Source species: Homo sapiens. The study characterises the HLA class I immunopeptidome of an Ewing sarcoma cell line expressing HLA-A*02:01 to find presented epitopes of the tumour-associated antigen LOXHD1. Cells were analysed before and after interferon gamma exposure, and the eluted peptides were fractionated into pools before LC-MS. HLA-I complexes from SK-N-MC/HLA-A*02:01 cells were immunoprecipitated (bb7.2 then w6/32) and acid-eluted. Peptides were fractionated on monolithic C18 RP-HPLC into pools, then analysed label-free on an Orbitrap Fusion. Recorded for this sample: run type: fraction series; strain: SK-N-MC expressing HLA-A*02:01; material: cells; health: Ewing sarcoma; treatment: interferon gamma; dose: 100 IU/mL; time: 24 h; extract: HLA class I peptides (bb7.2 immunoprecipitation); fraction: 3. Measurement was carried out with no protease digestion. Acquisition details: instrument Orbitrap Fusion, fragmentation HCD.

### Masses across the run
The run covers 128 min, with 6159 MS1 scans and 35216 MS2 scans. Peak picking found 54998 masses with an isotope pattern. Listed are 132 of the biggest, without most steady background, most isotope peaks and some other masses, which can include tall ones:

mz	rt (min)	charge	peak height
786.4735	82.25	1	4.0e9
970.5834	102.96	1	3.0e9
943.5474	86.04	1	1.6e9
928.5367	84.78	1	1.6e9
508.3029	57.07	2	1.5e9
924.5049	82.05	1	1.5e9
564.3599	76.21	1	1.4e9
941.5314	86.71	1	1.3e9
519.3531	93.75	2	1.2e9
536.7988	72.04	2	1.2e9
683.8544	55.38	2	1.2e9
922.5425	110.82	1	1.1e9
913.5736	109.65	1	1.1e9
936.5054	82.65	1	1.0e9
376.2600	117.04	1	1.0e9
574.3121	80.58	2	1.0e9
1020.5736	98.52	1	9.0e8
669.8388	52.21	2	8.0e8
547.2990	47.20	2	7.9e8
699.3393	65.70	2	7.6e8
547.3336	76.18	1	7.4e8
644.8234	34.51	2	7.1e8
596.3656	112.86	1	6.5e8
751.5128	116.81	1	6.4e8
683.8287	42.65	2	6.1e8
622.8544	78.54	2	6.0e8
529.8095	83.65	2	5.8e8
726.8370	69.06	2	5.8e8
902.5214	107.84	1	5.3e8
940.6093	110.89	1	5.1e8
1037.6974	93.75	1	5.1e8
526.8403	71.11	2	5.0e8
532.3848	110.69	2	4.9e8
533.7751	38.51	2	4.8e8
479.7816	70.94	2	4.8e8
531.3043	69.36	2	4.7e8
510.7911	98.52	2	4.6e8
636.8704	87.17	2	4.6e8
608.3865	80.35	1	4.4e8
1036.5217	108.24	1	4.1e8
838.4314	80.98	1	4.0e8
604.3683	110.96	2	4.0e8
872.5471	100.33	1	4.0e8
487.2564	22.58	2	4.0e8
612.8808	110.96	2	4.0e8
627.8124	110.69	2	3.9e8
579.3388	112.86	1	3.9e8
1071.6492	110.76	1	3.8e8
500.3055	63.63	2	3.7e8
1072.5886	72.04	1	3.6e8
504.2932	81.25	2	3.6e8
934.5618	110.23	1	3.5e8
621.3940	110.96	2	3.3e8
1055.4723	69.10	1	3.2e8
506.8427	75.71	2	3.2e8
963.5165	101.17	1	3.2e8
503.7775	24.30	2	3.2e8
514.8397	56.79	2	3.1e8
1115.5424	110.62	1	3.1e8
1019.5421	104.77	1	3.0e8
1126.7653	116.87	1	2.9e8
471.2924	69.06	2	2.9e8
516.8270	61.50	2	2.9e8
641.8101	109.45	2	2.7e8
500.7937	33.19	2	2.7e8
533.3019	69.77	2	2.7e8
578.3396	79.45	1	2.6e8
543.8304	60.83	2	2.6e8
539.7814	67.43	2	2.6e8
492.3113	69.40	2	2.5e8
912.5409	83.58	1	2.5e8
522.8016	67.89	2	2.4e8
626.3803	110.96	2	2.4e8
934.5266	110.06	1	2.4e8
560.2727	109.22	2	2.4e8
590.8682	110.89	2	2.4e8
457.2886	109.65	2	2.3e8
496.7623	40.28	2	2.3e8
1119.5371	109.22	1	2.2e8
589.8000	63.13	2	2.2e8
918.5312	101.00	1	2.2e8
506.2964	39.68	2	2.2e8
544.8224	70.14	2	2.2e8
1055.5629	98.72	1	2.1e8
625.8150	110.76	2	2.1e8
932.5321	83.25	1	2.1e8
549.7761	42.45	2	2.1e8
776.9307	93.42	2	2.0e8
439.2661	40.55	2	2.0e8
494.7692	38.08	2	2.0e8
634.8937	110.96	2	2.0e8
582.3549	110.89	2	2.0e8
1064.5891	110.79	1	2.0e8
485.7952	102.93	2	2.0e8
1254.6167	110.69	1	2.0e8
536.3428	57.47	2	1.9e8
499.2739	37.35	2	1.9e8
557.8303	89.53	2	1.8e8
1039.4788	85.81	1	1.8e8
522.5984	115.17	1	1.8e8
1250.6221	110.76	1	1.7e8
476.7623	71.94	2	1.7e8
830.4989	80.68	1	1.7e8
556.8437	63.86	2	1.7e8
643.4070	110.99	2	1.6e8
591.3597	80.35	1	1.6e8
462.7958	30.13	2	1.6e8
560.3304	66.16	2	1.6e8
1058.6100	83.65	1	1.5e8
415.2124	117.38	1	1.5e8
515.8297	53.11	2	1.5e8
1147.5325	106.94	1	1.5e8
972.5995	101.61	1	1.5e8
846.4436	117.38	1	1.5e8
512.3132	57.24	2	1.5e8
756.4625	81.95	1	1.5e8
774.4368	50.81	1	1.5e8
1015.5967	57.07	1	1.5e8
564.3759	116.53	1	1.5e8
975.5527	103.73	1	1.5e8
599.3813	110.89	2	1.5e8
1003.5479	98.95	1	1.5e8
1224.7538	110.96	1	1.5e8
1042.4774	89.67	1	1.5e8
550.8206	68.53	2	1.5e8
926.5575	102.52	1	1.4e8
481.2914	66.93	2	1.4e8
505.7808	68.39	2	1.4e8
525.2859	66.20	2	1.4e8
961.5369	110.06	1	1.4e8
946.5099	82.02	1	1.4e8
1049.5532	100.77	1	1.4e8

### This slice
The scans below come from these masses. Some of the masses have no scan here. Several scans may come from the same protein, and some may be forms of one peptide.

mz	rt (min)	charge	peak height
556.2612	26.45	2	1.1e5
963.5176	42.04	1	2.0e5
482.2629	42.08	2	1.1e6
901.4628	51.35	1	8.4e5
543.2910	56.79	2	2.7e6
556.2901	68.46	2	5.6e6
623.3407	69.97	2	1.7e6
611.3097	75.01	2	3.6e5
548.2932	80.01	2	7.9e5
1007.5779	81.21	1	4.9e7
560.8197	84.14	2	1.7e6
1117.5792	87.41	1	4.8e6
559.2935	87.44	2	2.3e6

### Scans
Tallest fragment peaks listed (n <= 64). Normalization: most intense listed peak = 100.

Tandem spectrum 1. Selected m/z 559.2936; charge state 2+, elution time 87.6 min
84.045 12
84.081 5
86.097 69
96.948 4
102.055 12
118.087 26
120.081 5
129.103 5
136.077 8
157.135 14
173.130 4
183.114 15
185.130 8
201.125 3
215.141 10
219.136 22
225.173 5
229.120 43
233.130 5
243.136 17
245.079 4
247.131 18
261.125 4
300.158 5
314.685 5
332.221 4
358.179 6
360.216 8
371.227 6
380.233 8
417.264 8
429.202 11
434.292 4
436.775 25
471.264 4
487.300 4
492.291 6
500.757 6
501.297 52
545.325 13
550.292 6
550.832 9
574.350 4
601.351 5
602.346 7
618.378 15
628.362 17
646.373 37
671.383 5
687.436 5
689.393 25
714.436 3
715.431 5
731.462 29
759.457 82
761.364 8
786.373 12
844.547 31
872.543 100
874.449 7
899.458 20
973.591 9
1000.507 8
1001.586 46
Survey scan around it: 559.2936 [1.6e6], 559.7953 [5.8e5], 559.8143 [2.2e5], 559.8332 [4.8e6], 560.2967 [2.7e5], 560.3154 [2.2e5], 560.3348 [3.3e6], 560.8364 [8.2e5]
Assigned peaks:
ion	m/z
y1 +V	118.09
y2 +T	219.14
y3 +L	332.22
y6 +PPY	689.39
b2 +AL	185.13
b3 +D	300.16
b4 +E	429.20
b7 +PPY	786.37
b8 +L	899.46
b9 +T	1000.51
y2-H2O	201.13
y6-H2O	671.38
a2	157.14
p-H2O 2+	550.29
internal PPY	358.18
internal PPYL	471.26
immonium E-H2O	84.05
immonium L/I	86.10
immonium E	102.06
immonium Y	136.08
Putative IDs:
  ALDEPPYLTV (0.99)
Protein: AT-rich interactive domain-containing protein 4B (ARID4B, Q4LE39)
Likely also present: RIFQTLLEV/2 at m/z 559.83, with y2 247.13, y3 360.22, b3 417.26, b4 545.33, y5 574.35, b5 646.37, b6 759.46, b7 872.54, b8 1001.59

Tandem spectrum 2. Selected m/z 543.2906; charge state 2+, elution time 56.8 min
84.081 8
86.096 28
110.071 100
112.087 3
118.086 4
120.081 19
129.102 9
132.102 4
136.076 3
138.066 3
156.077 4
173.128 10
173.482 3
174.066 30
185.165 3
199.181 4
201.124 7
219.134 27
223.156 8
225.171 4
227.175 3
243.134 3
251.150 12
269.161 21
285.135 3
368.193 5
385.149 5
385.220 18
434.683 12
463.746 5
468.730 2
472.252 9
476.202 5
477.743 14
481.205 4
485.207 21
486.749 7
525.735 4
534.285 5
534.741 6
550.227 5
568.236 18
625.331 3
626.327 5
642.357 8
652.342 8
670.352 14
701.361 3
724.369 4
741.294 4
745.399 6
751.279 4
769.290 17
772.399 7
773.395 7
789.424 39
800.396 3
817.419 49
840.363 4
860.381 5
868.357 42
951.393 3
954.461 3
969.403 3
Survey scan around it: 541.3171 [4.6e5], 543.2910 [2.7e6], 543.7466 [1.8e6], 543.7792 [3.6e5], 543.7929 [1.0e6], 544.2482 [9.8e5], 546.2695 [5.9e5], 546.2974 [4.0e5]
Assigned peaks:
ion	m/z
y1 +L	132.10
y2 +H	269.16
y6	701.36
b3 +RLD	385.22
b4 +S	472.25
b6 +PT	670.35
b7 +F	817.42
b8 2+ +H	477.74
y2-H2O	251.15
b3-NH3	368.19
b6-H2O	652.34
b7-NH3	800.40
a6	642.36
a7	789.42
p-H2O 2+	534.29
internal FH	285.14
immonium L/I	86.10
immonium H	110.07
immonium R-NH3	112.09
immonium F	120.08
Putative IDs:
  RLDSPTFHL (0.99)
Protein: Basal cell adhesion molecule (BCAM, P50895)

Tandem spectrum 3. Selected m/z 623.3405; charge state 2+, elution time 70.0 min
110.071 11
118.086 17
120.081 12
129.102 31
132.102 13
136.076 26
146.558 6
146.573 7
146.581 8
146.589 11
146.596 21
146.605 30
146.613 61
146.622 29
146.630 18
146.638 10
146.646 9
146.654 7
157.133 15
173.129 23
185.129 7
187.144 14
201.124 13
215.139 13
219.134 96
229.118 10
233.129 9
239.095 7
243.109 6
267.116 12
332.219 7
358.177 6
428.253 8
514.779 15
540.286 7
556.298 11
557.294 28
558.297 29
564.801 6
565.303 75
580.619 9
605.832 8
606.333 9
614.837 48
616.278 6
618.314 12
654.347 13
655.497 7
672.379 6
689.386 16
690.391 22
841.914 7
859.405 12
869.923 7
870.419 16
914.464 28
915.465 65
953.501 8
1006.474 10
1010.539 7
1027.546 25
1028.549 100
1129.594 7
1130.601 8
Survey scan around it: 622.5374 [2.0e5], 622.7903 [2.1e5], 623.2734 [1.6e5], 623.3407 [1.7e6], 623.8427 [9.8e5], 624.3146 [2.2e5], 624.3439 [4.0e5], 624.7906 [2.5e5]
Relative to scan 1, the neutral mass is about 128.09 Da heavier. Recurring here: scan 1's y1, y2, y3 and y6. Moved by the same mass: scan 1's b3 to 428.25 (b4 here), b4 to 557.29 (b5 here), b7 to 914.46 (b8 here), b8 to 1027.55 (b9 here).
Assigned peaks:
ion	m/z
y1 +V	118.09
y2 +T	219.13
y3 +L	332.22
y6 +PPY	689.39
b4	428.25
b5 +E	557.29
b6 +P	654.35
b8 +PY	914.46
b9 +L	1027.55
b10 2+ +T	564.80
y2-H2O	201.12
internal PPY	358.18
immonium Y	136.08
Putative IDs:
  KALDEPPYLTV (0.99)
Protein: AT-rich interactive domain-containing protein 4B (ARID4B, Q4LE39)

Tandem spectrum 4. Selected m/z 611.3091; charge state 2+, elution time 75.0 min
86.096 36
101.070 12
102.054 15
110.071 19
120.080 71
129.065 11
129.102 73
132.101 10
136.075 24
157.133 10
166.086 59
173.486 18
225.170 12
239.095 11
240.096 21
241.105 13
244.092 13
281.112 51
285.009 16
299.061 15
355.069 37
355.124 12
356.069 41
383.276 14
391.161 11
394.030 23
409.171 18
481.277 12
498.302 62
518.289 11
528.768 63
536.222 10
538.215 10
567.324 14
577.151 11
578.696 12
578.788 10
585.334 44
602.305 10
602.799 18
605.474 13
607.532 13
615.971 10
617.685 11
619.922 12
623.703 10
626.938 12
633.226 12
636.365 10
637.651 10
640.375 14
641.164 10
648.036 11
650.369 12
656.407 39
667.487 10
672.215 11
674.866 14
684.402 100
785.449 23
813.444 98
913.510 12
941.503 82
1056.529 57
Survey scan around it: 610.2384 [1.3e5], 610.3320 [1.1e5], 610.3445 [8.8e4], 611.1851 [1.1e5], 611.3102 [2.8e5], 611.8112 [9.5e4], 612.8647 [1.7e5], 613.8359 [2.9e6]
Assigned peaks:
ion	m/z
y1 +F	166.09
y2 +D	281.11
y3 +Q	409.17
y4 +E	538.22
b3 +RLL	383.28
b4 +D	498.30
b5 +S	585.33
b6 +V	684.40
b7 +E	813.44
b8 +Q	941.50
b9 +D	1056.53
b9 2+	528.77
y3-H2O	391.16
b4-NH3	481.28
b5-H2O	567.32
a6	656.41
a7	785.45
a8	913.51
p-H2O 2+	602.31
p-NH3 2+	602.80
internal QD	244.09
immonium L/I	86.10
immonium Q	101.07
immonium E	102.05
immonium F	120.08
Putative IDs:
  RLLDSVEQDF (0.99)
Protein: Twinfilin-2 (TWF2, Q6IBS0)

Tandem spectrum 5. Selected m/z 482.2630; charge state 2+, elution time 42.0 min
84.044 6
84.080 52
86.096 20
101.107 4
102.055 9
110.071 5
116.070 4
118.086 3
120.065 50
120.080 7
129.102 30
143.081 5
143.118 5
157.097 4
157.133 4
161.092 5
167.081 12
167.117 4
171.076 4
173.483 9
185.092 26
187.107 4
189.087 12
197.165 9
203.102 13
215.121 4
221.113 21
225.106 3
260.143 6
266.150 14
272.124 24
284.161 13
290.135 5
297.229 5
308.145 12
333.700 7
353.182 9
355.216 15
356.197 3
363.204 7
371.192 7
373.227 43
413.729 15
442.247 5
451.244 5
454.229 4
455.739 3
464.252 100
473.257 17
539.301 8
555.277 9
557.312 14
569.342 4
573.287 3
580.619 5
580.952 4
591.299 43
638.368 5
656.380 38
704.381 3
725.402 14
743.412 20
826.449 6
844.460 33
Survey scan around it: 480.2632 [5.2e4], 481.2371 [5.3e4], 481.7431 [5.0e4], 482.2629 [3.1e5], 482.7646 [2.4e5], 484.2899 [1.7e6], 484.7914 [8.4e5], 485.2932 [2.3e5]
Assigned peaks:
ion	m/z
y1 +T	120.07
y2 +T	221.11
y3 +S	308.15
y6 +PSV	591.30
y7 +L	704.38
b2 +KM	260.14
b3 +L	373.23
b5 +PS	557.31
b6 +V	656.38
b7 +S	743.41
b8 +T	844.46
y1-H2O	102.06
y2-H2O	203.10
y3-H2O	290.14
y6-H2O	573.29
b3-H2O	355.22
b3-NH3	356.20
b5-H2O	539.30
b6-H2O	638.37
b7-H2O	725.40
b7-H2O 2+	363.20
b8-H2O	826.45
b8-H2O 2+	413.73
a1	101.11
p-H2O 2+	473.26
internal PS-CO	157.10
internal ST-CO	161.09
internal PS-H2O	167.08
internal ST-H2O	171.08
internal PS	185.09
internal SV	187.11
internal ST	189.09
internal PSV-H2O	266.15
internal PSV	284.16
internal PSVS	371.19
immonium K-NH3	84.08
immonium L/I	86.10
Putative IDs:
  KMLPSVSTT (0.99)
Protein: Zinc finger MYM-type protein 1 (ZMYM1, Q5SVZ6)

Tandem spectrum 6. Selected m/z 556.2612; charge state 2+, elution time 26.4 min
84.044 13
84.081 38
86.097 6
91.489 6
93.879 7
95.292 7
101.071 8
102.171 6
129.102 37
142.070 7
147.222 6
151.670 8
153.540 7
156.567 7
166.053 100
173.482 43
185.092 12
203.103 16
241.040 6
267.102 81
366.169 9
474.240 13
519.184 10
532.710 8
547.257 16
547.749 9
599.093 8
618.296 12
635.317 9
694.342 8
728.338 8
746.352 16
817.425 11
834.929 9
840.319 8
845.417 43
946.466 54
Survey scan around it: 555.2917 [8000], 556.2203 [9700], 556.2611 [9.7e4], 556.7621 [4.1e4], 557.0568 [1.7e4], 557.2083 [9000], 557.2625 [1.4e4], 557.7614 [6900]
Assigned peaks:
ion	m/z
y1 +M(+15.99)	166.05
y2 +T	267.10
y3 +V	366.17
b4	474.24
b6 +GS	618.30
b7 +Q	746.35
b8 +V	845.42
b9 +T	946.47
y2-CH4SO	203.10
b7-H2O	728.34
a8	817.43
p-H2O 2+	547.26
p-NH3 2+	547.75
immonium Q-NH3	84.04
immonium K-NH3	84.08
immonium Q	101.07
Putative IDs:
  KVMDGSQVTM(+15.99) (0.99)
Protein: Myosin light chain kinase, smooth muscle (MYLK, Q15746)

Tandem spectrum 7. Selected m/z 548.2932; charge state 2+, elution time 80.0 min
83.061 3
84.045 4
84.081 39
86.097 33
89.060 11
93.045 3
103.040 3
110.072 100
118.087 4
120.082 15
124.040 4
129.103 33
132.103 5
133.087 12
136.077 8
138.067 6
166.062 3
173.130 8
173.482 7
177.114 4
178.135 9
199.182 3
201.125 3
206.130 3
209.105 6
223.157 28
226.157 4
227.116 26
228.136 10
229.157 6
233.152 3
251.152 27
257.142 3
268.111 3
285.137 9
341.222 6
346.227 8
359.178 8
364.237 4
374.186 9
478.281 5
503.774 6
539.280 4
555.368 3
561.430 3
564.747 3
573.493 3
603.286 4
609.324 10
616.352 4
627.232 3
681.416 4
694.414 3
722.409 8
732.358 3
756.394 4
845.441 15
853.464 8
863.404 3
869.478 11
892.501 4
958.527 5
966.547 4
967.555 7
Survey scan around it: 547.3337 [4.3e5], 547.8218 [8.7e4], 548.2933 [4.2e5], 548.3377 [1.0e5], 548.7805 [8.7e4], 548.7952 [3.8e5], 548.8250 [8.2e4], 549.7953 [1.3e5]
Assigned peaks:
ion	m/z
y2 +HA	227.12
y3 +F	374.19
y6 +NMI	732.36
y7 +L	845.44
y8 +L	958.53
b2 +HL	251.15
b3 +L	364.24
b4 +N	478.28
b5 +M	609.32
b6 +I	722.41
b7 +F	869.48
b8 2+ +H	503.77
y2-H2O	209.11
b3-H2O	346.23
a2	223.16
a6	694.41
internal LN	228.14
internal FH-CO	257.14
internal FH	285.14
internal LLN	341.22
internal LNM	359.18
immonium L/I	86.10
immonium H	110.07
immonium F	120.08
Putative IDs:
  HLLNMIFHA (0.99)
Protein: Protein O-mannosyl-transferase TMTC3 (TMTC3, Q6ZXV5)

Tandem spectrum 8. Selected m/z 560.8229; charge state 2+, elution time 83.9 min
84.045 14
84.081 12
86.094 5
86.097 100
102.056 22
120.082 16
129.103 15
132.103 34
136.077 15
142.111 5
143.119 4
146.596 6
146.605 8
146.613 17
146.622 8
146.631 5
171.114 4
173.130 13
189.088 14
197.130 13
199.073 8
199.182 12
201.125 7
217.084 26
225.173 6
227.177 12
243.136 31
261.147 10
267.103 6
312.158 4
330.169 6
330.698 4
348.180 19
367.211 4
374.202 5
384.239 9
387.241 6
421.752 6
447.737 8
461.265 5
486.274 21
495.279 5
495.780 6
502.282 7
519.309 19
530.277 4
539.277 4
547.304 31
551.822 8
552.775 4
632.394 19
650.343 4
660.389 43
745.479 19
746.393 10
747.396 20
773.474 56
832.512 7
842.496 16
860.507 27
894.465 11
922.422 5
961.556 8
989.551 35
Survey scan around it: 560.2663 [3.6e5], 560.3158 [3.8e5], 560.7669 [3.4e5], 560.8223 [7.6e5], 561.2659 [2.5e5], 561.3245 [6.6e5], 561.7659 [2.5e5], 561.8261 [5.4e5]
Assigned peaks:
ion	m/z
y1 +L	132.10
y2 +E	261.15
y3 +S	348.18
y4 +L	461.27
b3 +RLN	384.24
b4 +Y	547.30
b5 +L	660.39
b5 2+	330.70
b6 +L	773.47
b6 2+	387.24
b7 +S	860.51
b8 +E	989.55
b8 2+	495.28
y2-H2O	243.14
y3-H2O	330.17
b3-NH3	367.21
b4-NH3	530.28
b7-H2O	842.50
b7-H2O 2+	421.75
b8-H2O 2+	486.27
a4	519.31
a5	632.39
a6	745.48
a7	832.51
a8	961.56
p-H2O 2+	551.82
internal LS-CO	173.13
internal SE-CO	189.09
internal SE-H2O	199.07
internal LL-CO	199.18
internal LS	201.13
internal SE	217.08
internal LL	227.18
immonium E-H2O	84.05
immonium L/I	86.10
immonium E	102.06
immonium Y	136.08
b8 2+ iso1	495.78
Putative IDs:
  RLNYLLSEL (0.99)
Protein: Protein O-mannosyl-transferase TMTC3 (TMTC3, Q6ZXV5)

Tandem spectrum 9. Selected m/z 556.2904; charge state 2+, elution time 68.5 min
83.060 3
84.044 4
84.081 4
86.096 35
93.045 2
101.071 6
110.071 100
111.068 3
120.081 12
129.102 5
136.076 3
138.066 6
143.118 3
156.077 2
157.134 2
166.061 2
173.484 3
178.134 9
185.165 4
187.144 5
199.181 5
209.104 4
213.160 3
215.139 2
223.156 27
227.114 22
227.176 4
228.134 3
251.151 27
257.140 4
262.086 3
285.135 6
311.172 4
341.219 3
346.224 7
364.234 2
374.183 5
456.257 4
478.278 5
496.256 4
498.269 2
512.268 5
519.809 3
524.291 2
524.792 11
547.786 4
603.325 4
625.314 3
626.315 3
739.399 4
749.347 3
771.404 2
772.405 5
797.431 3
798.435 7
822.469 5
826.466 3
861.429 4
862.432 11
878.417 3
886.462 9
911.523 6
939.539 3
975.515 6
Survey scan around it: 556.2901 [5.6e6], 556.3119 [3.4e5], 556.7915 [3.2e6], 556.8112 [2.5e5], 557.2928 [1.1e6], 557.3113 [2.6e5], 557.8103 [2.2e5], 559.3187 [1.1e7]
Compared with scan 7, this peptide measures about 15.99 Da heavier. Recurring here: scan 7's b2, b3, b4, y2 and y3. Shifted by that mass: scan 7's b5 to 625.31, y7 to 861.43.
Assigned peaks:
ion	m/z
y2 +HA	227.11
y3 +F	374.18
y7	861.43
b2 +HL	251.15
b3 +L	364.23
b4 +N	478.28
b5 +M(+15.99)	625.31
y2-H2O	209.10
y7-CH4SO	797.43
b3-H2O	346.22
a2	223.16
p-CH4SO 2+	524.29
internal LL-CO	199.18
internal LL	227.18
internal LN	228.13
internal FH-CO	257.14
internal NM(+15.99)	262.09
internal FH	285.14
internal LLN	341.22
immonium L/I	86.10
immonium H	110.07
immonium F	120.08
Putative IDs:
  HLLNM(+15.99)IFHA (0.99)
Protein: Protein O-mannosyl-transferase TMTC3 (TMTC3, Q6ZXV5)

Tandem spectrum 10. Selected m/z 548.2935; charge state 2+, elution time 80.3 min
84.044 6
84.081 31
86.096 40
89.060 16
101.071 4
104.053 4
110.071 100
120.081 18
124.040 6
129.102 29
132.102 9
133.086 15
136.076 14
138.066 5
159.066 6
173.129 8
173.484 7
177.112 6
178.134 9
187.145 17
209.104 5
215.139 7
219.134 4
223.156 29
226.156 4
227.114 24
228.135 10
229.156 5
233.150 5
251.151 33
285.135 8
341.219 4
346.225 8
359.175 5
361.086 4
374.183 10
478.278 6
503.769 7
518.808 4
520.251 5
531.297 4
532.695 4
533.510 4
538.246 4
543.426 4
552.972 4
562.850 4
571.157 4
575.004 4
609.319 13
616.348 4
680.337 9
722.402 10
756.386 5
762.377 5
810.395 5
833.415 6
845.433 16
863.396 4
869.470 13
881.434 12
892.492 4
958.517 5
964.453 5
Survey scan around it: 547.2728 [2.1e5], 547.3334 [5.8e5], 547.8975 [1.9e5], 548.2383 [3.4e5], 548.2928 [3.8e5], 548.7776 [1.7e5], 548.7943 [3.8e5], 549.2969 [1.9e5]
The same precursor as scan 7 and at about the same time. Recurring here: scan 7's b5, b6, b7, b8 2+, y2, y3, y7 and y8.
Assigned peaks:
ion	m/z
y2 +HA	227.11
y3 +F	374.18
y7	845.43
y8 +L	958.52
b2 +HL	251.15
b4 +LN	478.28
b5 +M	609.32
b6 +I	722.40
b7 +F	869.47
b8 2+ +H	503.77
y2-H2O	209.10
b3-H2O	346.23
a2	223.16
internal LN	228.14
internal FH	285.14
internal LLN	341.22
internal LNM	359.18
immonium L/I	86.10
immonium M	104.05
immonium H	110.07
immonium F	120.08
Putative IDs:
  HLLNMIFHA (0.99)
Protein: Protein O-mannosyl-transferase TMTC3 (TMTC3, Q6ZXV5)

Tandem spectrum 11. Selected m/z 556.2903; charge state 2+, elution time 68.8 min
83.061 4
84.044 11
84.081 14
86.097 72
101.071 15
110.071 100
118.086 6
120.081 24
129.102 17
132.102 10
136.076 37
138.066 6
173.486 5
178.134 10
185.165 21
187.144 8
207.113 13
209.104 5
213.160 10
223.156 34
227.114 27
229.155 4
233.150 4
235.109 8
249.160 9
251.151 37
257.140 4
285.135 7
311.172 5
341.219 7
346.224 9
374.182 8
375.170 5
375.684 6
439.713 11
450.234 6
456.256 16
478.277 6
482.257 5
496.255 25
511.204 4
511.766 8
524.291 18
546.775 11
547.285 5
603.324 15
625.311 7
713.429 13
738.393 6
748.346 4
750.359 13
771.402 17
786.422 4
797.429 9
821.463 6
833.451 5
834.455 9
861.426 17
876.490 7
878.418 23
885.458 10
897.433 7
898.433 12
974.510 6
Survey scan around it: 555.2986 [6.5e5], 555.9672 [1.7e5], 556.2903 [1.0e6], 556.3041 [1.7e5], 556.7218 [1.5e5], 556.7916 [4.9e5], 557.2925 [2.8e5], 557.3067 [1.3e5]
The same precursor as scan 9 and at about the same time. The peaks in common include scan 9's b2, b4, b5, y2, y3 and y7.
Assigned peaks:
ion	m/z
y2 +HA	227.11
y3 +F	374.18
y6 +NM(+15.99)I	748.35
y7 +L	861.43
y8 +L	974.51
b2 +HL	251.15
b4 +LN	478.28
b5 +M(+15.99)	625.31
b6 +I	738.39
b7 +F	885.46
b8 2+ +H	511.77
y2-H2O	209.10
y7-CH4SO	797.43
b3-H2O	346.22
b7-CH4SO	821.46
a2	223.16
p-CH4SO 2+	524.29
p-H2O 2+	547.29
internal FH-CO	257.14
internal FH	285.14
internal LLN	341.22
internal LNM(+15.99)	375.17
immonium L/I	86.10
immonium H	110.07
immonium F	120.08
Putative IDs:
  HLLNM(+15.99)IFHA (0.99)
Protein: Protein O-mannosyl-transferase TMTC3 (TMTC3, Q6ZXV5)

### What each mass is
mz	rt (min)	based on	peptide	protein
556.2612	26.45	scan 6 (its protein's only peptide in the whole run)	KVMDGSQVTM(+15.99)	MYLK (rests on one peptide)
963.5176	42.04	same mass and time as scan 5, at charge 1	KMLPSVSTT	ZMYM1
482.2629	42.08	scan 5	KMLPSVSTT	ZMYM1
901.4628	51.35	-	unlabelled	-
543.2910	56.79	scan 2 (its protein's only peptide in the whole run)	RLDSPTFHL	BCAM (rests on one peptide)
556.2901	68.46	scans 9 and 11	HLLNM(+15.99)IFHA	TMTC3
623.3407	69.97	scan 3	KALDEPPYLTV	ARID4B
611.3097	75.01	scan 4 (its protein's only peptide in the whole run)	RLLDSVEQDF	TWF2 (rests on one peptide)
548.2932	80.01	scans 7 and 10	HLLNMIFHA	TMTC3
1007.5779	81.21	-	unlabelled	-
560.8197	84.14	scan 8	RLNYLLSEL	TMTC3
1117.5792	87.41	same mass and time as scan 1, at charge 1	ALDEPPYLTV	ARID4B
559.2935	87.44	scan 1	ALDEPPYLTV	ARID4B

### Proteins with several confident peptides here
- Scans 1 and 3: 2 peptides of AT-rich interactive domain-containing protein 4B (ARID4B, Q4LE39). These scans cover residues 2-12 of its 1312 residues.
- Scans 7, 8, 9, 10 and 11: 2 peptides of Protein O-mannosyl-transferase TMTC3 (TMTC3, Q6ZXV5). These scans cover residues 79-87 and 93-101 of its 915 residues.